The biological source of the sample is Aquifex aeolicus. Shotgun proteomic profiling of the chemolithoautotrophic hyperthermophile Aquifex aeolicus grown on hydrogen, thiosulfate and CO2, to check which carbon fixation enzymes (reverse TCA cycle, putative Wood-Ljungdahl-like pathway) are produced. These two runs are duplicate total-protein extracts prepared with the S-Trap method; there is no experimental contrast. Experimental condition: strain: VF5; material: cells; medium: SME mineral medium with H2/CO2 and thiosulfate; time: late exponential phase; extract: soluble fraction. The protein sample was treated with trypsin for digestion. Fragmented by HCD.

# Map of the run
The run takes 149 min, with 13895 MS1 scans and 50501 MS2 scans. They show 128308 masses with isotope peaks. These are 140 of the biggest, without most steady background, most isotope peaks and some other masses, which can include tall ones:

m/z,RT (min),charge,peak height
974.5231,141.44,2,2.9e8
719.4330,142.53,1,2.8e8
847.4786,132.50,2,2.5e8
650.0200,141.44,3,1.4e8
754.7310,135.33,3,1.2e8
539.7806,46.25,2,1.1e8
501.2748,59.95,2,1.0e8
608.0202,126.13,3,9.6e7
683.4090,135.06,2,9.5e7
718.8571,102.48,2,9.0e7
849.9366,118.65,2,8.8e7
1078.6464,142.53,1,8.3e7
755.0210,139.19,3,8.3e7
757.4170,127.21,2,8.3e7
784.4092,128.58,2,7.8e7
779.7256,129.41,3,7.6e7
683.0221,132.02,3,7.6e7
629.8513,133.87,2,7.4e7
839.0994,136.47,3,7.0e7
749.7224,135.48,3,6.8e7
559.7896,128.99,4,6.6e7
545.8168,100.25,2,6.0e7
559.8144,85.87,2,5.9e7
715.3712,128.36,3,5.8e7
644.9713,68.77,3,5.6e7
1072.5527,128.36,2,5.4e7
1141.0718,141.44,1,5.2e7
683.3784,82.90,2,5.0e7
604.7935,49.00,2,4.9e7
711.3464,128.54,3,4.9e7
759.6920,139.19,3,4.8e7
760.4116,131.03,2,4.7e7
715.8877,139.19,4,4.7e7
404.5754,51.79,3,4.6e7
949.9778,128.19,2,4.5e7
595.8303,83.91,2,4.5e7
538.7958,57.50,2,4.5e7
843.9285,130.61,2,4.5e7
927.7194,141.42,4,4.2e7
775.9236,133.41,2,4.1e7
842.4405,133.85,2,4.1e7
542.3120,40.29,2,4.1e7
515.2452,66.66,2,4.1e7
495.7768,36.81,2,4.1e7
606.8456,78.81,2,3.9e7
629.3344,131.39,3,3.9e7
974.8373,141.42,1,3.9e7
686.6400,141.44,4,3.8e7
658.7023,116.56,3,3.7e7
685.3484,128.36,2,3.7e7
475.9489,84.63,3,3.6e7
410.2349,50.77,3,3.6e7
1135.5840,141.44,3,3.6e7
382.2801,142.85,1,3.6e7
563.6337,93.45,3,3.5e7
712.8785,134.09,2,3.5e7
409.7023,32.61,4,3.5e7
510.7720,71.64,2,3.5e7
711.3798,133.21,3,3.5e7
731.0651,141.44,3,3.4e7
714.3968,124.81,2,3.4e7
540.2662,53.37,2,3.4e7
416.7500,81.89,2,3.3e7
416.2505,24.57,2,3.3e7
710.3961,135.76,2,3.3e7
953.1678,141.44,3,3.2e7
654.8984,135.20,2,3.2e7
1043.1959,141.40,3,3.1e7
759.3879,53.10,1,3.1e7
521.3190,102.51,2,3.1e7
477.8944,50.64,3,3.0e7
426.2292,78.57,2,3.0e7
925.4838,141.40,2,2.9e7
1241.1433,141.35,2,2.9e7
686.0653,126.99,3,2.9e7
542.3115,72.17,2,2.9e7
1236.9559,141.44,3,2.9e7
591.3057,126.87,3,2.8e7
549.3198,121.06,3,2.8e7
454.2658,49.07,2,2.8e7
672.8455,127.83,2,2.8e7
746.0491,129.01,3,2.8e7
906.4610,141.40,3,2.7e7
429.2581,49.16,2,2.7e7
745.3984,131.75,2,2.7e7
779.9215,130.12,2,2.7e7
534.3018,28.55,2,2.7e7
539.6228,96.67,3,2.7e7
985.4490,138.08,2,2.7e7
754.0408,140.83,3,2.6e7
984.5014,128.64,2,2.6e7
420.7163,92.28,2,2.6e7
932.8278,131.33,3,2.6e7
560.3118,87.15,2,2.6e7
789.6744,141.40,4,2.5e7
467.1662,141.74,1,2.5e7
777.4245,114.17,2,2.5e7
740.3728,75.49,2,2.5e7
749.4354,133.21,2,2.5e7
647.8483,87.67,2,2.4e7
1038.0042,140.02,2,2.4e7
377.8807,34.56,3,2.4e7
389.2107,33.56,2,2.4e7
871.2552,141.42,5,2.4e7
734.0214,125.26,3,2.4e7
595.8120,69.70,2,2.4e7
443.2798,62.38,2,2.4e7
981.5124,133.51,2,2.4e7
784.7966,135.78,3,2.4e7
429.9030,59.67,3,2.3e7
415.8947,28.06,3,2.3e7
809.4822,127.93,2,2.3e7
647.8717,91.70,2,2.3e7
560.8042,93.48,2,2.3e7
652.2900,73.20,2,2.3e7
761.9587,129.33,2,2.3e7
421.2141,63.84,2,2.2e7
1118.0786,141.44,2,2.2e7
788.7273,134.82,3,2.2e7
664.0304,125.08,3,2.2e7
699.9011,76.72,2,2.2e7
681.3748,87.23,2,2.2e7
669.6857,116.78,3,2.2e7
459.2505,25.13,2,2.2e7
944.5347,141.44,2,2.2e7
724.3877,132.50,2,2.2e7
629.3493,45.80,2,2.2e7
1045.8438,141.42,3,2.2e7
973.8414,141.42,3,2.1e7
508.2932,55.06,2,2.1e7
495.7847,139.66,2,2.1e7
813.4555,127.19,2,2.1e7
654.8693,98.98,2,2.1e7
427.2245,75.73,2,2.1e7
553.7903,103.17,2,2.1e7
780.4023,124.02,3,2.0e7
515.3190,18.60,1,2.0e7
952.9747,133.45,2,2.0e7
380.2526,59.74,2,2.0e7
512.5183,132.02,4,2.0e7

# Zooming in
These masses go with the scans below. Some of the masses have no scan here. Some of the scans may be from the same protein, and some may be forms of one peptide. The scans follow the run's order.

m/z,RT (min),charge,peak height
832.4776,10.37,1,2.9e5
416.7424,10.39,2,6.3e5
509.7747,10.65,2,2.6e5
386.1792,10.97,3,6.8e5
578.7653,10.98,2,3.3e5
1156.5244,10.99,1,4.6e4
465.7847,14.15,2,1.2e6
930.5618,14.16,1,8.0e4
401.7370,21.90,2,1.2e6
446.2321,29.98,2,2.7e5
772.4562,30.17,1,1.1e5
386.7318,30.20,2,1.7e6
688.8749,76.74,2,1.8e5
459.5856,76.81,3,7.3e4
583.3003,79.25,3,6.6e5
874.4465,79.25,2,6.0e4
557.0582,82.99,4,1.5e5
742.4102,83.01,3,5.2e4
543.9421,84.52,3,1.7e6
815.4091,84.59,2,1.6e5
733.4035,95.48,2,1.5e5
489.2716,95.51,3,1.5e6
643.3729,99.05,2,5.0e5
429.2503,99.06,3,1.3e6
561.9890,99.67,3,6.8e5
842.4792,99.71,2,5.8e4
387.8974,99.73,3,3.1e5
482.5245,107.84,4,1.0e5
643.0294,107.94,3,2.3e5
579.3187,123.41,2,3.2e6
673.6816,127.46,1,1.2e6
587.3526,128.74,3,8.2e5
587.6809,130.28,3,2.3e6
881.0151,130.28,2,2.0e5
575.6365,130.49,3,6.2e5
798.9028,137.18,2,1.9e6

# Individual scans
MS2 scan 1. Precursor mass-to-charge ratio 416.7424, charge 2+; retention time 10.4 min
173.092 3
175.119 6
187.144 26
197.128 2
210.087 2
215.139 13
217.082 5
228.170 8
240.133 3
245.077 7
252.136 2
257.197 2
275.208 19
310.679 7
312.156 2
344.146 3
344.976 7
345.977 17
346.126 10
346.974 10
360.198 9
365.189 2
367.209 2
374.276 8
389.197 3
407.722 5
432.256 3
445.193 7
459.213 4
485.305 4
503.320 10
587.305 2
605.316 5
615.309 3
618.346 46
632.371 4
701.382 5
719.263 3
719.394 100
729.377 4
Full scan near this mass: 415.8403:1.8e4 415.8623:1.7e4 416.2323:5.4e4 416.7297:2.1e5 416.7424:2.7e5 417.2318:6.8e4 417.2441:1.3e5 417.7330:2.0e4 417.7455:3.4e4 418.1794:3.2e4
Sequences that fit:
* ITDEVKK, 0.99
Source protein: YjbQ family protein (aq_2013, O67812)
Fragment annotation:
173.092 3 ?
175.119 6 ?
187.144 26 a2+
197.128 2 b2-H2O+
210.087 2 ?
215.139 13 b2+
217.082 5 internal TD
228.170 8 internal VK
240.133 3 ?
245.077 7 internal DE
252.136 2 ?
257.197 2 y2-H2O+
275.208 19 y2+
310.679 7 ?
312.156 2 b3-H2O+
344.146 3 internal DEV
344.976 7 ?
345.977 17 ?
346.126 10 internal TDE
346.974 10 ?
360.198 9 y6++
365.189 2 ?
367.209 2 ?
374.276 8 y3+
389.197 3 ?
407.722 5 ?
432.256 3 ?
445.193 7 internal TDEV
459.213 4 b4+
485.305 4 y4-H2O+
503.320 10 y4+
587.305 2 ?
605.316 5 ?
615.309 3 ?
618.346 46 y5+
632.371 4 ?
701.382 5 y6-H2O+
719.263 3 ?
719.394 100 y6+
729.377 4 ?

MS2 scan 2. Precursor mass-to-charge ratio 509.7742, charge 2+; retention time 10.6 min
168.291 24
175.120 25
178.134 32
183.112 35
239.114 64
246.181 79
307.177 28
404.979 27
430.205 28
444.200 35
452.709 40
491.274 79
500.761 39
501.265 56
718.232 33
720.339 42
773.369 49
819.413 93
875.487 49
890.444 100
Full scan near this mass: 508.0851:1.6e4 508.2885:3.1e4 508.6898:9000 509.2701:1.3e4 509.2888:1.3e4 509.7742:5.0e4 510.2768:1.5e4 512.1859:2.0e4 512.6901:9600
Sequences that fit:
* KAVEESEVK, 0.90
Source protein: YjbQ family protein (aq_2013, O67812)
Fragment annotation:
168.291 24 ?
175.120 25 ?
178.134 32 ?
183.112 35 b2-NH3+
239.114 64 ?
246.181 79 y2+
307.177 28 ?
404.979 27 ?
430.205 28 ?
444.200 35 ?
452.709 40 ?
491.274 79 ?
500.761 39 precursor-H2O++
501.265 56 precursor-NH3++
718.232 33 ?
720.339 42 y6+
773.369 49 b7+
819.413 93 y7+
875.487 49 ?
890.444 100 y8+

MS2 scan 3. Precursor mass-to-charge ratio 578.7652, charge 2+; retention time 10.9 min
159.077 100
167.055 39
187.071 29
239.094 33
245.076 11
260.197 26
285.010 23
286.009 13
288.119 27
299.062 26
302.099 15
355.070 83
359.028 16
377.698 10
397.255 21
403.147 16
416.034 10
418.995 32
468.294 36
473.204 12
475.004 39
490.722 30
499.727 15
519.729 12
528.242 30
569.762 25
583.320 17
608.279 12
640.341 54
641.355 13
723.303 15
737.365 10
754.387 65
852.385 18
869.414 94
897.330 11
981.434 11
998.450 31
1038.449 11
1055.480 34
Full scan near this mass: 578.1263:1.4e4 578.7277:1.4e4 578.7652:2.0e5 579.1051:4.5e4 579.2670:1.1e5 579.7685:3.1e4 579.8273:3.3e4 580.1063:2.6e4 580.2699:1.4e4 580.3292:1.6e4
Sequences that fit:
* TGEDNGDAHLK, 0.99
Source protein: YjbQ family protein (aq_2013, O67812)
Fragment annotation:
159.077 100 b2+
167.055 39 ?
187.071 29 internal GE
239.094 33 ?
245.076 11 internal ED
260.197 26 y2+
285.010 23 ?
286.009 13 ?
288.119 27 b3+
299.062 26 ?
302.099 15 internal GED
355.070 83 ?
359.028 16 ?
377.698 10 y7++
397.255 21 y3+
403.147 16 b4+
416.034 10 ?
418.995 32 ?
468.294 36 y4+
473.204 12 ?
475.004 39 ?
490.722 30 y9-H2O++
499.727 15 y9++
519.729 12 y10-NH3++
528.242 30 y10++
569.762 25 precursor-H2O++
583.320 17 y5+
608.279 12 ?
640.341 54 y6+
641.355 13 ?
723.303 15 ?
737.365 10 y7-NH3+
754.387 65 y7+
852.385 18 y8-NH3+
869.414 94 y8+
897.330 11 b9+
981.434 11 y9-NH3+
998.450 31 y9+
1038.449 11 y10-NH3+
1055.480 34 y10+

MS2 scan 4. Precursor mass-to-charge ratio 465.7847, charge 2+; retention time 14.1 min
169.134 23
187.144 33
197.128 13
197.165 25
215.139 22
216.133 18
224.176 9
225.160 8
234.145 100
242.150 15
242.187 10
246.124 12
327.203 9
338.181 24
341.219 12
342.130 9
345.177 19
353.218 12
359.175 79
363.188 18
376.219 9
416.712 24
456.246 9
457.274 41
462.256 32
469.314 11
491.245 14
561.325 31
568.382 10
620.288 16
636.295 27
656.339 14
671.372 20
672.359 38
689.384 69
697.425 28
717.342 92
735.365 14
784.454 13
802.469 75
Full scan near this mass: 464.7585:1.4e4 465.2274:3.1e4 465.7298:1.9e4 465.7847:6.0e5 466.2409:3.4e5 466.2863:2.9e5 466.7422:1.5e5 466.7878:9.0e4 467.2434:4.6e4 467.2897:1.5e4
Sequences that fit:
* KLQVVESK, 0.99
Source protein: Cysteine--tRNA ligase (cysS, O67163)
Fragment annotation:
169.134 23 ?
187.144 33 ?
197.128 13 ?
197.165 25 ?
215.139 22 ?
216.133 18 y2-H2O+
224.176 9 b2-H2O+
225.160 8 b2-NH3+
234.145 100 y2+
242.150 15 internal LQ
242.187 10 b2+
246.124 12 ?
327.203 9 internal QVV
338.181 24 ?
341.219 12 internal LQV
342.130 9 ?
345.177 19 y3-H2O+
353.218 12 b3-NH3+
359.175 79 ?
363.188 18 y3+
376.219 9 ?
416.712 24 ?
456.246 9 internal QVVE
457.274 41 precursor-NH3++
462.256 32 y4+
469.314 11 b4+
491.245 14 ?
561.325 31 y5+
568.382 10 b5+
620.288 16 ?
636.295 27 ?
656.339 14 ?
671.372 20 y6-H2O+
672.359 38 y6-NH3+
689.384 69 y6+
697.425 28 b6+
717.342 92 ?
735.365 14 ?
784.454 13 b7+
802.469 75 y7+

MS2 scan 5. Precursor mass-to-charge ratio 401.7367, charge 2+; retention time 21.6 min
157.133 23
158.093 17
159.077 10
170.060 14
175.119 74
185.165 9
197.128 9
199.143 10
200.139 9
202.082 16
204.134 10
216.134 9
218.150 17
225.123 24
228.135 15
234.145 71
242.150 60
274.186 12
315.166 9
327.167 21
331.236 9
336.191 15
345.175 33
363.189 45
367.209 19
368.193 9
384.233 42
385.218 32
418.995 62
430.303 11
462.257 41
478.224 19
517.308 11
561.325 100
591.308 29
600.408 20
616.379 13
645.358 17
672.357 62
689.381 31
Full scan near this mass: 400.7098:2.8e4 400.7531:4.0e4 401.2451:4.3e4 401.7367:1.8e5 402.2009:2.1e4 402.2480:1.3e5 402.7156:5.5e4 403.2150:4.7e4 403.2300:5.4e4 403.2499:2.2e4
Sequences that fit:
* LQVVESK, 0.50
* IQVVESK, 0.50
These differ only by I and L, which have the same mass.
Source protein: Cysteine--tRNA ligase (cysS, O67163)
Fragment annotation for the leading candidate:
157.133 23 ?
158.093 17 ?
159.077 10 ?
170.060 14 ?
175.119 74 ?
185.165 9 ?
197.128 9 ?
199.143 10 internal VV
200.139 9 internal QV-CO
202.082 16 ?
204.134 10 ?
216.134 9 y2-H2O+
218.150 17 ?
225.123 24 b2-NH3+
228.135 15 internal QV
234.145 71 y2+
242.150 60 b2+
274.186 12 ?
315.166 9 ?
327.167 21 ?
331.236 9 ?
336.191 15 y6-H2O++
345.175 33 y3-H2O+
363.189 45 y3+
367.209 19 ?
368.193 9 ?
384.233 42 ?
385.218 32 ?
418.995 62 ?
430.303 11 ?
462.257 41 y4+
478.224 19 ?
517.308 11 ?
561.325 100 y5+
591.308 29 ?
600.408 20 ?
616.379 13 ?
645.358 17 ?
672.357 62 y6-NH3+
689.381 31 y6+

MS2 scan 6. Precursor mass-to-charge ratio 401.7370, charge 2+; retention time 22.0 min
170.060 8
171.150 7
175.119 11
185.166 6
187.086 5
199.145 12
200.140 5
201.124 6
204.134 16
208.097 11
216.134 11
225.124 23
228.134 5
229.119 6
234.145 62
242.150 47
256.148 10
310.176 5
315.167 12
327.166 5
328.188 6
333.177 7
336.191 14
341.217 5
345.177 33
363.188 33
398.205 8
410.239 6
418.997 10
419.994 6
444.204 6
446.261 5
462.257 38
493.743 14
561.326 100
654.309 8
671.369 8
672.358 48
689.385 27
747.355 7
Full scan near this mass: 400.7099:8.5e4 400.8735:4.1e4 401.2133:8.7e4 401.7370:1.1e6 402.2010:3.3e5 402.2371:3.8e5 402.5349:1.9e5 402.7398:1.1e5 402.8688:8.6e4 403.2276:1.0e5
Sequences that fit:
* LQVVESK, 0.50
* IQVVESK, 0.50
These differ only by I and L, which have the same mass.
Source protein: Cysteine--tRNA ligase (cysS, O67163)
Fragment annotation for the leading candidate:
170.060 8 ?
171.150 7 internal VV-CO
175.119 11 ?
185.166 6 ?
187.086 5 ?
199.145 12 internal VV
200.140 5 internal QV-CO
201.124 6 internal VE-CO
204.134 16 ?
208.097 11 ?
216.134 11 y2-H2O+
225.124 23 b2-NH3+
228.134 5 internal QV
229.119 6 internal VE
234.145 62 y2+
242.150 47 b2+
256.148 10 ?
310.176 5 internal VVE-H2O
315.167 12 ?
327.166 5 ?
328.188 6 internal VVE
333.177 7 ?
336.191 14 y6-H2O++
341.217 5 b3+
345.177 33 y3-H2O+
363.188 33 y3+
398.205 8 ?
410.239 6 ?
418.997 10 ?
419.994 6 ?
444.204 6 ?
446.261 5 ?
462.257 38 y4+
493.743 14 ?
561.326 100 y5+
654.309 8 ?
671.369 8 y6-H2O+
672.358 48 y6-NH3+
689.385 27 y6+
747.355 7 ?

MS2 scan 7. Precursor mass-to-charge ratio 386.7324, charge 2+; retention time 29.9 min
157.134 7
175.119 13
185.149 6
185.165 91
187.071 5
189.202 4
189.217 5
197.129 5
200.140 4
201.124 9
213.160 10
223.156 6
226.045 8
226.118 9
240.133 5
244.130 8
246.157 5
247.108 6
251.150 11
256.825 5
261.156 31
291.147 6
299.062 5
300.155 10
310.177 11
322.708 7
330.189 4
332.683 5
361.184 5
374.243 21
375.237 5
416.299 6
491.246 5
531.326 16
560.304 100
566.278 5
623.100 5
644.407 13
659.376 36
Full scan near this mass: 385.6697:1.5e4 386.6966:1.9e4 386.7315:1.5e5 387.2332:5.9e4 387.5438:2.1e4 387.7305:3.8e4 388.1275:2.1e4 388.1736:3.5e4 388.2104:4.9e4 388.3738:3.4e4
Sequences that fit:
* LVGELNK, 0.90
Source protein: Cysteine--tRNA ligase (cysS, O67163)
Fragment annotation:
157.134 7 ?
175.119 13 ?
185.149 6 ?
185.165 91 a2+
187.071 5 internal GE
189.202 4 ?
189.217 5 ?
197.129 5 ?
200.140 4 ?
201.124 9 ?
213.160 10 b2+
223.156 6 ?
226.045 8 ?
226.118 9 ?
240.133 5 ?
244.130 8 y2-NH3+
246.157 5 ?
247.108 6 ?
251.150 11 ?
256.825 5 ?
261.156 31 y2+
291.147 6 ?
299.062 5 ?
300.155 10 internal GEL
310.177 11 ?
322.708 7 ?
330.189 4 y6++
332.683 5 ?
361.184 5 ?
374.243 21 y3+
375.237 5 ?
416.299 6 ?
491.246 5 ?
531.326 16 ?
560.304 100 y5+
566.278 5 ?
623.100 5 ?
644.407 13 ?
659.376 36 y6+

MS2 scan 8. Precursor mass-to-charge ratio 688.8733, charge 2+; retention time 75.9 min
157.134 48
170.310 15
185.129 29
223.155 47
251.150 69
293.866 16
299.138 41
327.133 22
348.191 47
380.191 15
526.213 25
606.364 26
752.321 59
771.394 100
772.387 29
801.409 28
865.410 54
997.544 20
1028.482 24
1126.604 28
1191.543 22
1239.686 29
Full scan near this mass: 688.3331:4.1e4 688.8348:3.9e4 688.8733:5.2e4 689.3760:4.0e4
Sequences that fit:
* HLEILPPSEDVK, 0.90
Source protein: Biotin carboxyl carrier protein of acetyl-CoA carboxylase (accB, O67375)
Fragment annotation:
157.134 48 ?
170.310 15 ?
185.129 29 ?
223.155 47 a2+
251.150 69 b2+
293.866 16 ?
299.138 41 ?
327.133 22 ?
348.191 47 ?
380.191 15 b3+
526.213 25 internal PPSED
606.364 26 b5+
752.321 59 ?
771.394 100 y7+
772.387 29 ?
801.409 28 ?
865.410 54 ?
997.544 20 y9+
1028.482 24 ?
1126.604 28 y10+
1191.543 22 ?
1239.686 29 y11+
Looks chimeric with: AIYYLGEAGM[Oxidation]GSK, 2+, precursor 688.33. Ions: b2+ 185.13, b3+ 348.19, y8+ 752.32, y9+ 865.41, y11+ 1191.54

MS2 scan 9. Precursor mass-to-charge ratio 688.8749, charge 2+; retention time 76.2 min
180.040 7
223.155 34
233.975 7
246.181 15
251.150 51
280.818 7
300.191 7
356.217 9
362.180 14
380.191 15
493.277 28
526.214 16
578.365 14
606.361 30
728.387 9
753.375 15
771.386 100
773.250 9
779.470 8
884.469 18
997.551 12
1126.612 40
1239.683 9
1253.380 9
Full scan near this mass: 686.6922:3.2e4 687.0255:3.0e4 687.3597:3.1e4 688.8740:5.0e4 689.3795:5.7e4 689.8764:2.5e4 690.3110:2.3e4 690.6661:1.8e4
The same precursor as scan 8 and at about the same time. The peaks in common include that scan's b2+, b3+, b5+, y7+, y9+, y10+ and y11+.
Sequences that fit:
* HLEILPPSEDVK, 0.99
Source protein: Biotin carboxyl carrier protein of acetyl-CoA carboxylase (accB, O67375)
Fragment annotation:
180.040 7 ?
223.155 34 a2+
233.975 7 ?
246.181 15 y2+
251.150 51 b2+
280.818 7 ?
300.191 7 ?
356.217 9 internal LEI
362.180 14 b3-H2O+
380.191 15 b3+
493.277 28 b4+
526.214 16 internal PPSED
578.365 14 a5+
606.361 30 b5+
728.387 9 ?
753.375 15 y7-H2O+
771.386 100 y7+
773.250 9 ?
779.470 8 ?
884.469 18 y8+
997.551 12 y9+
1126.612 40 y10+
1239.683 9 y11+
1253.380 9 ?

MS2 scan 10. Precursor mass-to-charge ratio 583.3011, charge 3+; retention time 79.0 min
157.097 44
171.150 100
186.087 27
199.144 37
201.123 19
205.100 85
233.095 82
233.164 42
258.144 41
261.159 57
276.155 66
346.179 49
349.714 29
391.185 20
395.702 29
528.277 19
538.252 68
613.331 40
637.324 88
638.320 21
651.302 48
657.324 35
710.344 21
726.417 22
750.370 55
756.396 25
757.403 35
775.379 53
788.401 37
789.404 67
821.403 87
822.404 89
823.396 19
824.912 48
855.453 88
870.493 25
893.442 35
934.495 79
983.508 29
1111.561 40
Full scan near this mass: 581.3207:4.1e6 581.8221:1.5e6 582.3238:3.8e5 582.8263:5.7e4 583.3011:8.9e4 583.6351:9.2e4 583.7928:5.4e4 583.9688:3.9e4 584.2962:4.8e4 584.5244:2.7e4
Sequences that fit:
* VVERELEAGQVFDEK, 0.99
Source protein: Cysteine--tRNA ligase (cysS, O67163)
Fragment annotation:
157.097 44 ?
171.150 100 a2+
186.087 27 internal GQ
199.144 37 b2+
201.123 19 ?
205.100 85 ?
233.095 82 ?
233.164 42 ?
258.144 41 y2-H2O+
261.159 57 ?
276.155 66 y2+
346.179 49 ?
349.714 29 ?
391.185 20 y3+
395.702 29 ?
528.277 19 internal EREL
538.252 68 y4+
613.331 40 b5+
637.324 88 y5+
638.320 21 ?
651.302 48 ?
657.324 35 ?
710.344 21 ?
726.417 22 b6+
750.370 55 ?
756.396 25 ?
757.403 35 ?
775.379 53 y13++
788.401 37 ?
789.404 67 ?
821.403 87 ?
822.404 89 y7+
823.396 19 ?
824.912 48 y14++
855.453 88 b7+
870.493 25 ?
893.442 35 y8+
934.495 79 ?
983.508 29 b9+
1111.561 40 b10+

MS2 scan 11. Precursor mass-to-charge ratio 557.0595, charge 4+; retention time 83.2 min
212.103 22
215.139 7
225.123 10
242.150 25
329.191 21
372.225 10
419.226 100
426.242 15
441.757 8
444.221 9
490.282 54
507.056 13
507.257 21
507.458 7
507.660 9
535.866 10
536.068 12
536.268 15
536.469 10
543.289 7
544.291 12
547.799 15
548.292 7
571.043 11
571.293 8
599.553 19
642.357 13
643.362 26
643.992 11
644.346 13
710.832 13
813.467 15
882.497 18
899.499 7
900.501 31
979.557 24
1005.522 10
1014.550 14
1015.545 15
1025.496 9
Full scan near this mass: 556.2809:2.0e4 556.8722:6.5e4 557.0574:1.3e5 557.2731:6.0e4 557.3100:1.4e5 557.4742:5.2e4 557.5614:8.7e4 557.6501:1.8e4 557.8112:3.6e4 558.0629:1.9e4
Sequences that fit:
* LQIETYKEIQPPEGVKPQK, 0.90
Source protein: Biotin carboxyl carrier protein of acetyl-CoA carboxylase (accB, O67375)
Fragment annotation:
212.103 22 ?
215.139 7 ?
225.123 10 b2-NH3+
242.150 25 b2+
329.191 21 ?
372.225 10 y3+
419.226 100 ?
426.242 15 ?
441.757 8 y8++
444.221 9 ?
490.282 54 y9++
507.056 13 ?
507.257 21 ?
507.458 7 ?
507.660 9 ?
535.866 10 ?
536.068 12 ?
536.268 15 ?
536.469 10 ?
543.289 7 ?
544.291 12 ?
547.799 15 ?
548.292 7 ?
571.043 11 ?
571.293 8 ?
599.553 19 ?
642.357 13 ?
643.362 26 ?
643.992 11 ?
644.346 13 ?
710.832 13 ?
813.467 15 ?
882.497 18 y8+
899.499 7 ?
900.501 31 ?
979.557 24 y9+
1005.522 10 b8+
1014.550 14 ?
1015.545 15 ?
1025.496 9 ?

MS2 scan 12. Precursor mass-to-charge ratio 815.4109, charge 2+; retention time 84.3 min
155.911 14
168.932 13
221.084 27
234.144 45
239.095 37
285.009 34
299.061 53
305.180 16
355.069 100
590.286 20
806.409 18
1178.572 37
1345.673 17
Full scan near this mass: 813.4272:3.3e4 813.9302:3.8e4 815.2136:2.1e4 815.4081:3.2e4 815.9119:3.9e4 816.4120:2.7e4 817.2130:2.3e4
Sequences that fit:
* ITDRELSAYEFASK, 0.60
Source protein: Cysteine--tRNA ligase (cysS, O67163), if the peptide is right
Fragment annotation:
155.911 14 ?
168.932 13 ?
221.084 27 ?
234.144 45 y2+
239.095 37 ?
285.009 34 ?
299.061 53 ?
305.180 16 y3+
355.069 100 ?
590.286 20 ?
806.409 18 precursor-H2O++
1178.572 37 b10+
1345.673 17 ?

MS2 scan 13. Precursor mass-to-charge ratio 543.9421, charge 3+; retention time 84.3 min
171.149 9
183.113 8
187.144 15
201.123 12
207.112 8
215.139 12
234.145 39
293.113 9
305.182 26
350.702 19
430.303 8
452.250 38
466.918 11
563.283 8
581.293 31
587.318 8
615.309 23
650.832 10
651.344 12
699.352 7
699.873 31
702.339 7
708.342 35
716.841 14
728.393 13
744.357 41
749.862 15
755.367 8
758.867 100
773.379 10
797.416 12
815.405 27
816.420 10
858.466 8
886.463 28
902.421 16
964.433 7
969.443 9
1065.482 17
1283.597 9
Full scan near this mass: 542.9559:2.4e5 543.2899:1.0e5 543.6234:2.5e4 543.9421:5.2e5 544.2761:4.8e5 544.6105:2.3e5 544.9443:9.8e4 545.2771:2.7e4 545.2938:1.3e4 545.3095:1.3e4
Sequences that fit:
* ITDRELSAYEFASK, 0.99
Source protein: Cysteine--tRNA ligase (cysS, O67163)
Fragment annotation:
171.149 9 ?
183.113 8 internal LS-H2O
187.144 15 a2+
201.123 12 internal LS
207.112 8 ?
215.139 12 b2+
234.145 39 y2+
293.113 9 internal YE
305.182 26 y3+
350.702 19 ?
430.303 8 ?
452.250 38 y4+
466.918 11 ?
563.283 8 y5-H2O+
581.293 31 y5+
587.318 8 a5+
615.309 23 b5+
650.832 10 y11++
651.344 12 ?
699.352 7 ?
699.873 31 ?
702.339 7 ?
708.342 35 y12++
716.841 14 ?
728.393 13 b6+
744.357 41 y6+
749.862 15 y13-H2O++
755.367 8 ?
758.867 100 y13++
773.379 10 ?
797.416 12 b7-H2O+
815.405 27 precursor++
816.420 10 ?
858.466 8 a8+
886.463 28 b8+
902.421 16 y8+
964.433 7 ?
969.443 9 ?
1065.482 17 ?
1283.597 9 ?

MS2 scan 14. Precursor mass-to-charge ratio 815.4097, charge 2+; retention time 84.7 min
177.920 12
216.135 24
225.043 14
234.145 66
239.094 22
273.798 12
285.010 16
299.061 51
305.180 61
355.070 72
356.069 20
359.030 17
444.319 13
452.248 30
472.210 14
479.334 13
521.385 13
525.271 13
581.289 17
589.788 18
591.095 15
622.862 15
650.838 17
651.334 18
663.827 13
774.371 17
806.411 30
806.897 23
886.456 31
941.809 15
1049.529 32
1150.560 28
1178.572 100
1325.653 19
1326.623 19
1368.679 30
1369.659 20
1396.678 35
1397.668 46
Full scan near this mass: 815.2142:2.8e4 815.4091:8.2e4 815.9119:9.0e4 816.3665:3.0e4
The same neutral mass as scan 13, in a different charge state and at about the same time. Shared peaks include scan 13's b8+, y2+, y3+, y4+, y5+ and y11++.
Sequences that fit:
* ITDRELSAYEFASK, 0.90
Source protein: Cysteine--tRNA ligase (cysS, O67163)
Fragment annotation:
177.920 12 ?
216.135 24 y2-H2O+
225.043 14 ?
234.145 66 y2+
239.094 22 ?
273.798 12 ?
285.010 16 ?
299.061 51 ?
305.180 61 y3+
355.070 72 ?
356.069 20 ?
359.030 17 ?
444.319 13 ?
452.248 30 y4+
472.210 14 ?
479.334 13 ?
521.385 13 ?
525.271 13 b9++
581.289 17 y5+
589.788 18 b10++
591.095 15 ?
622.862 15 ?
650.838 17 y11++
651.334 18 y11++ 13C
663.827 13 ?
774.371 17 ?
806.411 30 precursor-H2O++
806.897 23 precursor-NH3++
886.456 31 b8+
941.809 15 ?
1049.529 32 b9+
1150.560 28 ?
1178.572 100 b10+
1325.653 19 b11+
1326.623 19 ?
1368.679 30 a12+
1369.659 20 ?
1396.678 35 b12+
1397.668 46 y12-H2O+

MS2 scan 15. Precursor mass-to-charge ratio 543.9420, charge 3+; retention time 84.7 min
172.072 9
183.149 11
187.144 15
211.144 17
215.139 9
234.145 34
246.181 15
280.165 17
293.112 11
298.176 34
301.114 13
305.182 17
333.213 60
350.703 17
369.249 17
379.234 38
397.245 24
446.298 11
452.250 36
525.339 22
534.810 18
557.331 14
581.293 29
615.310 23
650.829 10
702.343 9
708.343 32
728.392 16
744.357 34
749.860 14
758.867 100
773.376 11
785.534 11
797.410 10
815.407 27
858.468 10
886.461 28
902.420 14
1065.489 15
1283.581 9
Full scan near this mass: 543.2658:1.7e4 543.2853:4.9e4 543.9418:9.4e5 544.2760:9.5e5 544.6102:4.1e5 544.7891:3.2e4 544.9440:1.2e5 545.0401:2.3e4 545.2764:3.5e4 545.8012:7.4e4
Same precursor as scan 13 and at about the same time. The peaks in common include scan 13's y3+, y4+, y5+, y6+, y8+, y11++, y12++ and y13++.
Sequences that fit:
* ITDRELSAYEFASK, 0.99
Source protein: Cysteine--tRNA ligase (cysS, O67163)
Fragment annotation:
172.072 9 ?
183.149 11 ?
187.144 15 a2+
211.144 17 ?
215.139 9 b2+
234.145 34 y2+
246.181 15 ?
280.165 17 ?
293.112 11 internal YE
298.176 34 ?
301.114 13 ?
305.182 17 y3+
333.213 60 ?
350.703 17 ?
369.249 17 ?
379.234 38 ?
397.245 24 ?
446.298 11 ?
452.250 36 y4+
525.339 22 ?
534.810 18 ?
557.331 14 ?
581.293 29 y5+
615.310 23 b5+
650.829 10 y11++
702.343 9 ?
708.343 32 y12++
728.392 16 b6+
744.357 34 y6+
749.860 14 y13-H2O++
758.867 100 y13++
773.376 11 ?
785.534 11 ?
797.410 10 b7-H2O+
815.407 27 precursor++
858.468 10 a8+
886.461 28 b8+
902.420 14 y8+
1065.489 15 ?
1283.581 9 ?

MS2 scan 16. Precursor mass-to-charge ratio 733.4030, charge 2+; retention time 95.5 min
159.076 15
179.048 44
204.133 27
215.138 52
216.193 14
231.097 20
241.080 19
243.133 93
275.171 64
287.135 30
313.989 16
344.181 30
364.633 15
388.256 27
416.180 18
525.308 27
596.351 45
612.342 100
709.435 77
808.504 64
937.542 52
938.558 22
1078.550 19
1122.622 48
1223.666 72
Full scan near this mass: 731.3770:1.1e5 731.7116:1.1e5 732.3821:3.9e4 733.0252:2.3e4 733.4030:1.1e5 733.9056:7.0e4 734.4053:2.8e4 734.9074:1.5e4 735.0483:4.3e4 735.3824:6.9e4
Sequences that fit:
* LETGQEVLAHIAGK, 0.99
Source protein: Translation initiation factor IF-1 (infA, O66488)
Fragment annotation:
159.076 15 internal TG
179.048 44 ?
204.133 27 y2+
215.138 52 a2+
216.193 14 ?
231.097 20 internal ET
241.080 19 ?
243.133 93 b2+
275.171 64 y3+
287.135 30 internal TGQ
313.989 16 ?
344.181 30 b3+
364.633 15 ?
388.256 27 y4+
416.180 18 ?
525.308 27 y5+
596.351 45 y6+
612.342 100 y12++
709.435 77 y7+
808.504 64 y8+
937.542 52 y9+
938.558 22 ?
1078.550 19 b10+
1122.622 48 y11+
1223.666 72 y12+

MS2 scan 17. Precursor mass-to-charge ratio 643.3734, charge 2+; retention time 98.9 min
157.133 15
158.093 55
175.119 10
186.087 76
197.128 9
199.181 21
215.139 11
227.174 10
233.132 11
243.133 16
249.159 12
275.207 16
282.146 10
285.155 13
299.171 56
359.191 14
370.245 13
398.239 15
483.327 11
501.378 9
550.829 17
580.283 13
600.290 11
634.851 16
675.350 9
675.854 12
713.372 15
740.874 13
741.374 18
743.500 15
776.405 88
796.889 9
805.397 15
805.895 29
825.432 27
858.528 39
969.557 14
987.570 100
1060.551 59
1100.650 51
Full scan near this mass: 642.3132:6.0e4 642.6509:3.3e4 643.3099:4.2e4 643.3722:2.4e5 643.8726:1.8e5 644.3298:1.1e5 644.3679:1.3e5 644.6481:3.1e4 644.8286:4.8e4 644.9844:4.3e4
Sequences that fit:
* NAIEDLELLKK, 0.99
Source protein: Cysteine--tRNA ligase (cysS, O67163)
Fragment annotation:
157.133 15 ?
158.093 55 a2+
175.119 10 ?
186.087 76 b2+
197.128 9 ?
199.181 21 ?
215.139 11 internal IE-CO
227.174 10 ?
233.132 11 ?
243.133 16 internal IE
249.159 12 ?
275.207 16 y2+
282.146 10 b3-NH3+
285.155 13 ?
299.171 56 b3+
359.191 14 ?
370.245 13 ?
398.239 15 ?
483.327 11 ?
501.378 9 y4+
550.829 17 y9++
580.283 13 ?
600.290 11 ?
634.851 16 precursor-NH3++
675.350 9 ?
675.854 12 ?
713.372 15 ?
740.874 13 ?
741.374 18 ?
743.500 15 y6+
776.405 88 ?
796.889 9 ?
805.397 15 ?
805.895 29 ?
825.432 27 ?
858.528 39 y7+
969.557 14 y8-H2O+
987.570 100 y8+
1060.551 59 ?
1100.650 51 y9+
Looks chimeric with: ILGGGLPVGAYGGR, 2+, precursor 643.86. Ions: y1+ 175.12, b2+ 227.17, b5+ 398.24, y6+ 580.28, y8+ 776.41, y12+ 1060.55

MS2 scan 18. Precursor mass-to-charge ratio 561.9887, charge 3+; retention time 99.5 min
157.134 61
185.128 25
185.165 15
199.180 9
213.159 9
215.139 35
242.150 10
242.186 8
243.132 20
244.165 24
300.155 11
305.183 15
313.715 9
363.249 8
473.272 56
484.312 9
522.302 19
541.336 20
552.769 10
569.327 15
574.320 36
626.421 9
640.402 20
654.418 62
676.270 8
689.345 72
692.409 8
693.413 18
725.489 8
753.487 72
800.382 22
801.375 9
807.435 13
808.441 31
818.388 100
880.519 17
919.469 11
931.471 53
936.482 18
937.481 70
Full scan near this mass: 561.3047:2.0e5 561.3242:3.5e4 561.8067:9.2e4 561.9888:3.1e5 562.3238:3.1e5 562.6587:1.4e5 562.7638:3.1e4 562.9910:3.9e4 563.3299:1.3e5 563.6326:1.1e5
Sequences that fit:
* LKELGIVLEDTPAGTK, 0.99
Source protein: Cysteine--tRNA ligase (cysS, O67163)
Fragment annotation:
157.134 61 ?
185.128 25 ?
185.165 15 internal IV-CO
199.180 9 ?
213.159 9 internal IV
215.139 35 internal EL-CO
242.150 10 ?
242.186 8 b2+
243.132 20 internal EL
244.165 24 ?
300.155 11 internal ELG
305.183 15 y3+
313.715 9 ?
363.249 8 ?
473.272 56 y5+
484.312 9 b4+
522.302 19 ?
541.336 20 b5+
552.769 10 ?
569.327 15 ?
574.320 36 y6+
626.421 9 a6+
640.402 20 ?
654.418 62 b6+
676.270 8 ?
689.345 72 y7+
692.409 8 ?
693.413 18 ?
725.489 8 a7+
753.487 72 b7+
800.382 22 y8-H2O+
801.375 9 ?
807.435 13 ?
808.441 31 ?
818.388 100 y8+
880.519 17 ?
919.469 11 ?
931.471 53 y9+
936.482 18 ?
937.481 70 ?

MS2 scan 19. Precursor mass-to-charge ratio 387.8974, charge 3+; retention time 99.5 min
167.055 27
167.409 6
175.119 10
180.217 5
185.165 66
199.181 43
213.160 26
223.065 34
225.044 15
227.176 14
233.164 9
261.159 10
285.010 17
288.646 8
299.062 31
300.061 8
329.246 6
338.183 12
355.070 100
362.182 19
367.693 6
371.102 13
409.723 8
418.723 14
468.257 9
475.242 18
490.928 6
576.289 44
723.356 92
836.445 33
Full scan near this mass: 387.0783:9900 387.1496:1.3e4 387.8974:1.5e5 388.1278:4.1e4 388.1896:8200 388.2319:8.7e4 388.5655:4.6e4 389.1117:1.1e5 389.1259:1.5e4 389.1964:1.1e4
Sequences that fit:
* LLVLFTHYR, 0.99
Source protein: Cysteine--tRNA ligase (cysS, O67163)
Fragment annotation:
167.055 27 ?
167.409 6 ?
175.119 10 y1+
180.217 5 ?
185.165 66 internal LV-CO
199.181 43 a2+
213.160 26 internal LV
223.065 34 ?
225.044 15 ?
227.176 14 b2+
233.164 9 internal LF-CO
261.159 10 internal LF
285.010 17 ?
288.646 8 y4++
299.062 31 ?
300.061 8 ?
329.246 6 ?
338.183 12 y2+
355.070 100 ?
362.182 19 y5++
367.693 6 ?
371.102 13 ?
409.723 8 y6-H2O++
418.723 14 y6++
468.257 9 y7++
475.242 18 y3+
490.928 6 ?
576.289 44 y4+
723.356 92 y5+
836.445 33 y6+

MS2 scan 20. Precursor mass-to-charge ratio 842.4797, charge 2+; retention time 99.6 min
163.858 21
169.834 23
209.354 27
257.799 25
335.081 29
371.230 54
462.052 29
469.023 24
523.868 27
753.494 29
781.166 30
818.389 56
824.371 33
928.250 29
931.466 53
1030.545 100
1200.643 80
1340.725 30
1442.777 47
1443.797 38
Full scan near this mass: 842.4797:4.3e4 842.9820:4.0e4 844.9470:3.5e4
The same neutral mass as scan 18, at another charge and at about the same time. Recurring here: that scan's b7+, y8+ and y9+.
Sequences that fit:
* LKELGIVLEDTPAGTK, 0.90
Source protein: Cysteine--tRNA ligase (cysS, O67163)
Fragment annotation:
163.858 21 ?
169.834 23 ?
209.354 27 ?
257.799 25 ?
335.081 29 ?
371.230 54 b3+
462.052 29 ?
469.023 24 ?
523.868 27 ?
753.494 29 b7+
781.166 30 ?
818.389 56 y8+
824.371 33 ?
928.250 29 ?
931.466 53 y9+
1030.545 100 y10+
1200.643 80 y12+
1340.725 30 ?
1442.777 47 y14+
1443.797 38 ?

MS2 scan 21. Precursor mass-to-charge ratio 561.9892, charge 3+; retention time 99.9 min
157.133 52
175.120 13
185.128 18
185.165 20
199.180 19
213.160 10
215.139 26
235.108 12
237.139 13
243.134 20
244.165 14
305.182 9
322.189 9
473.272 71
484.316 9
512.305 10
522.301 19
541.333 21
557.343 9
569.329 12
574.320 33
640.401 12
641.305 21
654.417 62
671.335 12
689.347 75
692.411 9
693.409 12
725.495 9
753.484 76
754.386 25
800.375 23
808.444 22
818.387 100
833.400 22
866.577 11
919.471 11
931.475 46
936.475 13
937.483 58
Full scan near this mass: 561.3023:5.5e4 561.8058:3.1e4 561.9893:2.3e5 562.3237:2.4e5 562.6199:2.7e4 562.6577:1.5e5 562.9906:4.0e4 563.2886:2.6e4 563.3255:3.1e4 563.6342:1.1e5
Same neutral mass as scan 20, in a different charge state and at about the same time. The peaks in common include that scan's b7+, y8+ and y9+.
Sequences that fit:
* LKELGIVLEDTPAGTK, 0.99
Source protein: Cysteine--tRNA ligase (cysS, O67163)
Fragment annotation:
157.133 52 ?
175.120 13 ?
185.128 18 ?
185.165 20 internal IV-CO
199.180 19 ?
213.160 10 internal IV
215.139 26 internal EL-CO
235.108 12 ?
237.139 13 y5++
243.134 20 internal EL
244.165 14 ?
305.182 9 y3+
322.189 9 ?
473.272 71 y5+
484.316 9 b4+
512.305 10 ?
522.301 19 ?
541.333 21 b5+
557.343 9 ?
569.329 12 ?
574.320 33 y6+
640.401 12 ?
641.305 21 ?
654.417 62 b6+
671.335 12 y7-H2O+
689.347 75 y7+
692.411 9 ?
693.409 12 ?
725.495 9 a7+
753.484 76 b7+
754.386 25 ?
800.375 23 y8-H2O+
808.444 22 ?
818.387 100 y8+
833.400 22 ?
866.577 11 b8+
919.471 11 ?
931.475 46 y9+
936.475 13 ?
937.483 58 ?

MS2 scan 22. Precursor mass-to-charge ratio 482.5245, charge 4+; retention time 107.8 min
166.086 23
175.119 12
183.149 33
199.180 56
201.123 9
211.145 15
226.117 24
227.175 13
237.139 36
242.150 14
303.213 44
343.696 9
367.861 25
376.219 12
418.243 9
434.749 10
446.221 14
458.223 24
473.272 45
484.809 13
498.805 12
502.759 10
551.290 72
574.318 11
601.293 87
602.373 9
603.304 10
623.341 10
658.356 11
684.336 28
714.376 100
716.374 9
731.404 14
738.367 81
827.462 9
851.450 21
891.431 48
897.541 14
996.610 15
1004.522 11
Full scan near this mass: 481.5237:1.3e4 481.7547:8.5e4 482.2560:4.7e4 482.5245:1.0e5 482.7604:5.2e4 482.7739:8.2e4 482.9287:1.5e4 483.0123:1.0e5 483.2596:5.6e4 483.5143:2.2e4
Compared with scan 21, this peptide measures about 243.12 Da heavier. Recurring here: scan 21's y5+, y5++ and y6+. Shifted by that mass: scan 21's b6+ to 897.54 (b8+ here), b7+ to 996.61 (b9+ here).
Sequences that fit:
* DKLKELGIVLEDTPAGTK, 0.90
Source protein: Cysteine--tRNA ligase (cysS, O67163)
Fragment annotation:
166.086 23 ?
175.119 12 ?
183.149 33 ?
199.180 56 ?
201.123 9 ?
211.145 15 ?
226.117 24 b2-H2O+
227.175 13 ?
237.139 36 y5++
242.150 14 ?
303.213 44 ?
343.696 9 ?
367.861 25 ?
376.219 12 y4+
418.243 9 ?
434.749 10 ?
446.221 14 ?
458.223 24 ?
473.272 45 y5+
484.809 13 ?
498.805 12 b9++
502.759 10 ?
551.290 72 ?
574.318 11 y6+
601.293 87 ?
602.373 9 ?
603.304 10 ?
623.341 10 ?
658.356 11 ?
684.336 28 ?
714.376 100 ?
716.374 9 ?
731.404 14 ?
738.367 81 ?
827.462 9 ?
851.450 21 ?
891.431 48 ?
897.541 14 b8+
996.610 15 b9+
1004.522 11 ?

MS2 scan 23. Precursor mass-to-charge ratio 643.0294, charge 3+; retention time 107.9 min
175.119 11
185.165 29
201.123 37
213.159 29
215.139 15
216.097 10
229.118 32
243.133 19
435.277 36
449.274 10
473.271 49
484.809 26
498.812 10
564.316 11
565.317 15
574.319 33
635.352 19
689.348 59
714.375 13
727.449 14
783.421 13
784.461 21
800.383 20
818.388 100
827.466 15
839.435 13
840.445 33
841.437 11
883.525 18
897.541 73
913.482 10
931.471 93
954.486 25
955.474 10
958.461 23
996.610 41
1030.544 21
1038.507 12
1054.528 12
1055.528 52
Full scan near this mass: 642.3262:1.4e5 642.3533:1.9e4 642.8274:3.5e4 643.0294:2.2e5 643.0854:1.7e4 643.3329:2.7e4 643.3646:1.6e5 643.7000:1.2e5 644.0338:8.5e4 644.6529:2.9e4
Same neutral mass as scan 22, in a different charge state and at about the same time. The peaks in common include that scan's b8+, b9+, b9++, y5+ and y6+.
Sequences that fit:
* DKLKELGIVLEDTPAGTK, 0.90
Source protein: Cysteine--tRNA ligase (cysS, O67163)
Fragment annotation:
175.119 11 ?
185.165 29 internal IV-CO
201.123 37 ?
213.159 29 internal IV
215.139 15 internal EL-CO
216.097 10 ?
229.118 32 ?
243.133 19 internal EL
435.277 36 ?
449.274 10 b8++
473.271 49 y5+
484.809 26 ?
498.812 10 b9++
564.316 11 ?
565.317 15 ?
574.319 33 y6+
635.352 19 ?
689.348 59 y7+
714.375 13 ?
727.449 14 ?
783.421 13 ?
784.461 21 b7+
800.383 20 y8-H2O+
818.388 100 y8+
827.466 15 ?
839.435 13 ?
840.445 33 ?
841.437 11 ?
883.525 18 ?
897.541 73 b8+
913.482 10 ?
931.471 93 y9+
954.486 25 ?
955.474 10 ?
958.461 23 ?
996.610 41 b9+
1030.544 21 y10+
1038.507 12 ?
1054.528 12 ?
1055.528 52 ?

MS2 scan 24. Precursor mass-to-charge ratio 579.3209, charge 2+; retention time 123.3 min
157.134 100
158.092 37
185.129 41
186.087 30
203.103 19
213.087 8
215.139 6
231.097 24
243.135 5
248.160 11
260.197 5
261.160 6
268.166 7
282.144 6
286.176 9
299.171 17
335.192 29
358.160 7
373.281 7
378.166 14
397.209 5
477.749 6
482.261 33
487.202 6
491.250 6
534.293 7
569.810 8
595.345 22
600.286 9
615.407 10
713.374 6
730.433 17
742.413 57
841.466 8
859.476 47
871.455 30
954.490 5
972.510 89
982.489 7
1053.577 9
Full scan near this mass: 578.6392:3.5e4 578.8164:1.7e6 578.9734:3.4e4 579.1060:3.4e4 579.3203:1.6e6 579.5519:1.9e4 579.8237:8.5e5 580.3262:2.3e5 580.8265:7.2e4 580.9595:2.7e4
Relative to scan 17, the neutral mass is about 128.10 Da lighter. Shared peaks include that scan's b2+ and b3+. Moved by the same mass: that scan's y4+ to 373.28 (y3+ here), y6+ to 615.41 (y5+ here), y7+ to 730.43 (y6+ here), y8+ to 859.48 (y7+ here).
Sequences that fit:
* NAIEDLELLK, 0.90
Source protein: Cysteine--tRNA ligase (cysS, O67163)
Fragment annotation:
157.134 100 ?
158.092 37 a2+
185.129 41 ?
186.087 30 b2+
203.103 19 ?
213.087 8 ?
215.139 6 ?
231.097 24 ?
243.135 5 ?
248.160 11 ?
260.197 5 y2+
261.160 6 ?
268.166 7 ?
282.144 6 b3-NH3+
286.176 9 ?
299.171 17 b3+
335.192 29 ?
358.160 7 internal IED
373.281 7 y3+
378.166 14 ?
397.209 5 ?
477.749 6 ?
482.261 33 ?
487.202 6 internal EDLE
491.250 6 ?
534.293 7 ?
569.810 8 ?
595.345 22 ?
600.286 9 ?
615.407 10 y5+
713.374 6 ?
730.433 17 y6+
742.413 57 ?
841.466 8 y7-H2O+
859.476 47 y7+
871.455 30 ?
954.490 5 ?
972.510 89 ?
982.489 7 ?
1053.577 9 ?
Looks chimeric with: ALTEFLFSTK, 2+, precursor 578.82. Ions: b2+ 185.13, y2+ 248.16, b3+ 286.18, y3+ 335.19, y4+ 482.26, y5+ 595.35, y6+ 742.41, y7+ 871.46

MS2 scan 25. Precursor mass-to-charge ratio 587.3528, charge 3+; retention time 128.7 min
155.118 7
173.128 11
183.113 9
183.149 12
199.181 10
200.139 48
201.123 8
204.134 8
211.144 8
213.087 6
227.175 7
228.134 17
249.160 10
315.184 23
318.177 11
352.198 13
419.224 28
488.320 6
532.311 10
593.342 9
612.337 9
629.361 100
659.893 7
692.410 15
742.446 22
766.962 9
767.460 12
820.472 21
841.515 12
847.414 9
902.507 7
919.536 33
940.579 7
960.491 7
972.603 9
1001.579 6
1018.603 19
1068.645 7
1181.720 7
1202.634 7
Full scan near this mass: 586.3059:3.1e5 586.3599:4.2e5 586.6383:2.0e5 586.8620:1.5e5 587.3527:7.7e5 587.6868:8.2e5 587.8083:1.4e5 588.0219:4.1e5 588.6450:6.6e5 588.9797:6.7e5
Sequences that fit:
* NLLTHLQVVLPITNGK, 0.99
Source protein: YjbQ family protein (aq_2013, O67812)
Fragment annotation:
155.118 7 ?
173.128 11 ?
183.113 9 ?
183.149 12 internal LP-CO
199.181 10 internal LL-CO
200.139 48 a2+
201.123 8 ?
204.134 8 y2+
211.144 8 internal LP
213.087 6 ?
227.175 7 internal LL
228.134 17 b2+
249.160 10 ?
315.184 23 y6++
318.177 11 y3+
352.198 13 internal LTH
419.224 28 y4+
488.320 6 ?
532.311 10 y5+
593.342 9 ?
612.337 9 y6-NH3+
629.361 100 y6+
659.893 7 y12++
692.410 15 b6+
742.446 22 y7+
766.962 9 y14++
767.460 12 y14++ 13C
820.472 21 b7+
841.515 12 y8+
847.414 9 ?
902.507 7 b8-NH3+
919.536 33 b8+
940.579 7 y9+
960.491 7 ?
972.603 9 ?
1001.579 6 b9-NH3+
1018.603 19 b9+
1068.645 7 y10+
1181.720 7 y11+
1202.634 7 ?

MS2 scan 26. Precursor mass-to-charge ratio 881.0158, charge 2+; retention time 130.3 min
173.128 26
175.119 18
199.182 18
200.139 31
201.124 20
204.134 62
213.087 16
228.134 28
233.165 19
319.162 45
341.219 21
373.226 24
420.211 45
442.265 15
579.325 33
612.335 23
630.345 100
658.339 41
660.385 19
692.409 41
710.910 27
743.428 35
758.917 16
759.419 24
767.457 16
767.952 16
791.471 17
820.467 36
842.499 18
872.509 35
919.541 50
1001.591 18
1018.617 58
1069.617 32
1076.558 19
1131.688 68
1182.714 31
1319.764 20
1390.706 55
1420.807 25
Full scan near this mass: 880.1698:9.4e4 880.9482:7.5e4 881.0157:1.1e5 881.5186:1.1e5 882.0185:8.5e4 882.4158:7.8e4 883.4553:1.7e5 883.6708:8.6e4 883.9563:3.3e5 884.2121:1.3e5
Relative to scan 25, the neutral mass is about 0.98 Da heavier. Shared peaks include that scan's b2+, b6+, b7+, b8+, b9+ and y2+. Moved by the same mass: that scan's y3+ to 319.16, y4+ to 420.21, y6+ to 630.35, y7+ to 743.43, y8+ to 842.50.
Sequences that fit:
* NLLTHLQVVLPITN[Deamidated]GK, 0.99
Source protein: YjbQ family protein (aq_2013, O67812)
Fragment annotation:
173.128 26 ?
175.119 18 ?
199.182 18 ?
200.139 31 a2+
201.124 20 ?
204.134 62 y2+
213.087 16 ?
228.134 28 b2+
233.165 19 ?
319.162 45 y3+
341.219 21 b3+
373.226 24 ?
420.211 45 y4+
442.265 15 b4+
579.325 33 b5+
612.335 23 y6-H2O+
630.345 100 y6+
658.339 41 ?
660.385 19 y12++
692.409 41 b6+
710.910 27 y13++
743.428 35 y7+
758.917 16 ?
759.419 24 ?
767.457 16 y14++
767.952 16 y14++ 13C
791.471 17 ?
820.467 36 b7+
842.499 18 y8+
872.509 35 precursor-NH3++
919.541 50 b8+
1001.591 18 b9-NH3+
1018.617 58 b9+
1069.617 32 y10+
1076.558 19 ?
1131.688 68 b10+
1182.714 31 y11+
1319.764 20 y12+
1390.706 55 ?
1420.807 25 y13+

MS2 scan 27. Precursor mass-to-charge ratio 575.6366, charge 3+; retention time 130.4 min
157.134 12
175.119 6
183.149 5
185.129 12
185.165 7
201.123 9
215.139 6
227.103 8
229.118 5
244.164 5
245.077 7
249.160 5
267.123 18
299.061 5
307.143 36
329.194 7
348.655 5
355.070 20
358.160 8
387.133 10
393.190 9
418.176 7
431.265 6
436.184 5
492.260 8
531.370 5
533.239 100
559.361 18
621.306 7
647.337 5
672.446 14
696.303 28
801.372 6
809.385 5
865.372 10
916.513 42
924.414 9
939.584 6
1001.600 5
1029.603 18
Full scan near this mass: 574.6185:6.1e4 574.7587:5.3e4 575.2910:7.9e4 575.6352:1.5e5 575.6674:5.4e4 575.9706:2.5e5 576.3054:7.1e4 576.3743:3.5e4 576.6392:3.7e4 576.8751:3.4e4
Sequences that fit:
* KIFGLLEDLYPEC[Carbamidomethyl]K, 0.99
Source protein: Cysteine--tRNA ligase (cysS, O67163)
Fragment annotation:
157.134 12 ?
175.119 6 ?
183.149 5 ?
185.129 12 ?
185.165 7 ?
201.123 9 internal DL-CO
215.139 6 ?
227.103 8 internal PE
229.118 5 internal DL
244.164 5 ?
245.077 7 internal ED
249.160 5 ?
267.123 18 y4++
299.061 5 ?
307.143 36 y2+
329.194 7 ?
348.655 5 y5++
355.070 20 ?
358.160 8 internal LED
387.133 10 internal PEC[Carbamidomethyl]
393.190 9 ?
418.176 7 y3-H2O+
431.265 6 internal IFGL
436.184 5 y3+
492.260 8 ?
531.370 5 ?
533.239 100 y4+
559.361 18 b5+
621.306 7 ?
647.337 5 ?
672.446 14 b6+
696.303 28 y5+
801.372 6 ?
809.385 5 y6+
865.372 10 ?
916.513 42 b8+
924.414 9 y7+
939.584 6 ?
1001.600 5 a9+
1029.603 18 b9+

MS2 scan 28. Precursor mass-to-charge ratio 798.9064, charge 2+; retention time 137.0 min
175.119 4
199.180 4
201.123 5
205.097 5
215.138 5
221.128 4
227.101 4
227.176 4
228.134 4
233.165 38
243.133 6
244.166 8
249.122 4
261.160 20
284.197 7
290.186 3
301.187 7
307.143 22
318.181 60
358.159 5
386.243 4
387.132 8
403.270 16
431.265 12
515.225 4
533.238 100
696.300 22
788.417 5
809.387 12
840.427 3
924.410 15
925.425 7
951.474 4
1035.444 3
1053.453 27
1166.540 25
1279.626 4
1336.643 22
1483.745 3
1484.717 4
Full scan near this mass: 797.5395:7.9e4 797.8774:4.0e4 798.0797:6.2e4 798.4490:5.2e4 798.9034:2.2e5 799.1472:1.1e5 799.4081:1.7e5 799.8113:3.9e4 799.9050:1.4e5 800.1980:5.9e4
Against scan 27, the neutral mass is about 128.09 Da lighter. The peaks in common include scan 27's y2+, y4+, y5+, y6+ and y7+. Shifted by that mass: scan 27's b5+ to 431.27 (b4+ here), b8+ to 788.42 (b7+ here).
Sequences that fit:
* IFGLLEDLYPEC[Carbamidomethyl]K, 0.99
Source protein: Cysteine--tRNA ligase (cysS, O67163)
Fragment annotation:
175.119 4 ?
199.180 4 internal LL-CO
201.123 5 ?
205.097 5 internal FG
215.138 5 internal LE-CO
221.128 4 ?
227.101 4 internal PE
227.176 4 internal LL
228.134 4 ?
233.165 38 a2+
243.133 6 internal LE
244.166 8 ?
249.122 4 ?
261.160 20 b2+
284.197 7 internal GLL
290.186 3 a3+
301.187 7 ?
307.143 22 y2+
318.181 60 b3+
358.159 5 internal LED
386.243 4 ?
387.132 8 internal PEC[Carbamidomethyl]
403.270 16 a4+
431.265 12 b4+
515.225 4 y4-H2O+
533.238 100 y4+
696.300 22 y5+
788.417 5 b7+
809.387 12 y6+
840.427 3 ?
924.410 15 y7+
925.425 7 ?
951.474 4 ?
1035.444 3 y8-H2O+
1053.453 27 y8+
1166.540 25 y9+
1279.626 4 y10+
1336.643 22 y11+
1483.745 3 ?
1484.717 4 ?

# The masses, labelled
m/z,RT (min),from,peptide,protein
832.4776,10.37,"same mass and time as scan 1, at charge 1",ITDEVKK,YjbQ family protein (O67812)
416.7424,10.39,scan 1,ITDEVKK,YjbQ family protein (O67812)
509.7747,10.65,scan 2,KAVEESEVK,YjbQ family protein (O67812)
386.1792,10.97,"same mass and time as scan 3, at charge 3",TGEDNGDAHLK,YjbQ family protein (O67812)
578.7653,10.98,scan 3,TGEDNGDAHLK,YjbQ family protein (O67812)
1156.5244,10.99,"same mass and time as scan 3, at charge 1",TGEDNGDAHLK,YjbQ family protein (O67812)
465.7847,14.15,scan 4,KLQVVESK,cysS
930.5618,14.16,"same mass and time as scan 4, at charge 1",KLQVVESK,cysS
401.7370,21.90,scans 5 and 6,LQVVESK (I or L uncertain),cysS
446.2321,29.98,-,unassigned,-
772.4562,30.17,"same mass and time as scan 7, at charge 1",LVGELNK,cysS
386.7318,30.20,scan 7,LVGELNK,cysS
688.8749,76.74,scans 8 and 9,HLEILPPSEDVK,accB
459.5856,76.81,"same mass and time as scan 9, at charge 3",HLEILPPSEDVK,accB
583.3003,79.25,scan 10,VVERELEAGQVFDEK,cysS
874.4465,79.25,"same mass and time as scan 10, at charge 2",VVERELEAGQVFDEK,cysS
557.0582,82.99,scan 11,LQIETYKEIQPPEGVKPQK,accB
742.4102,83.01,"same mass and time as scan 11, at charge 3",LQIETYKEIQPPEGVKPQK,accB
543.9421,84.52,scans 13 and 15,ITDRELSAYEFASK,cysS
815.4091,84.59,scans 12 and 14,ITDRELSAYEFASK,cysS
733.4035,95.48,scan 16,LETGQEVLAHIAGK,infA
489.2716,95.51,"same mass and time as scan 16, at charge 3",LETGQEVLAHIAGK,infA
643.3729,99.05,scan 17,NAIEDLELLKK,cysS
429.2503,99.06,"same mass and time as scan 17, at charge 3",NAIEDLELLKK,cysS
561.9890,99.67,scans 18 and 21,LKELGIVLEDTPAGTK,cysS
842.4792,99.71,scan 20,LKELGIVLEDTPAGTK,cysS
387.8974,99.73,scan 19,LLVLFTHYR,cysS
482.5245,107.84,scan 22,DKLKELGIVLEDTPAGTK,cysS
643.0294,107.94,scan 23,DKLKELGIVLEDTPAGTK,cysS
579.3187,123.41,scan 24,NAIEDLELLK,cysS
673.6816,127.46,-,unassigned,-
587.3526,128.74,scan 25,NLLTHLQVVLPITNGK,YjbQ family protein (O67812)
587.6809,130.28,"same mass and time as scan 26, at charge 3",NLLTHLQVVLPITN[Deamidated]GK,YjbQ family protein (O67812)
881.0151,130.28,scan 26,NLLTHLQVVLPITN[Deamidated]GK,YjbQ family protein (O67812)
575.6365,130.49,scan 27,KIFGLLEDLYPEC[Carbamidomethyl]K,cysS
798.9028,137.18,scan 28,IFGLLEDLYPEC[Carbamidomethyl]K,cysS

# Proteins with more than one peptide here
- Scans 1, 2, 3, 25 and 26: 4 peptides of YjbQ family protein (aq_2013, O67812). These scans cover residues 21-35 and 82-108 of its 137 residues.
- Scans 4, 5, 6, 7, 10, 13, 14, 15, 17, 18, 19, 20, 21, 22, 23, 24, 27 and 28: 12 peptides of Cysteine--tRNA ligase (cysS, O67163). These scans cover residues 291-299, 321-338, 376-382, 393-406, 414-427, 431-445 and 471-488 of its 495 residues. Scan 12 may belong here too.
- Scans 8, 9 and 11: 2 peptides of Biotin carboxyl carrier protein of acetyl-CoA carboxylase (accB, O67375). These scans cover residues 31-49 and 55-66 of its 154 residues.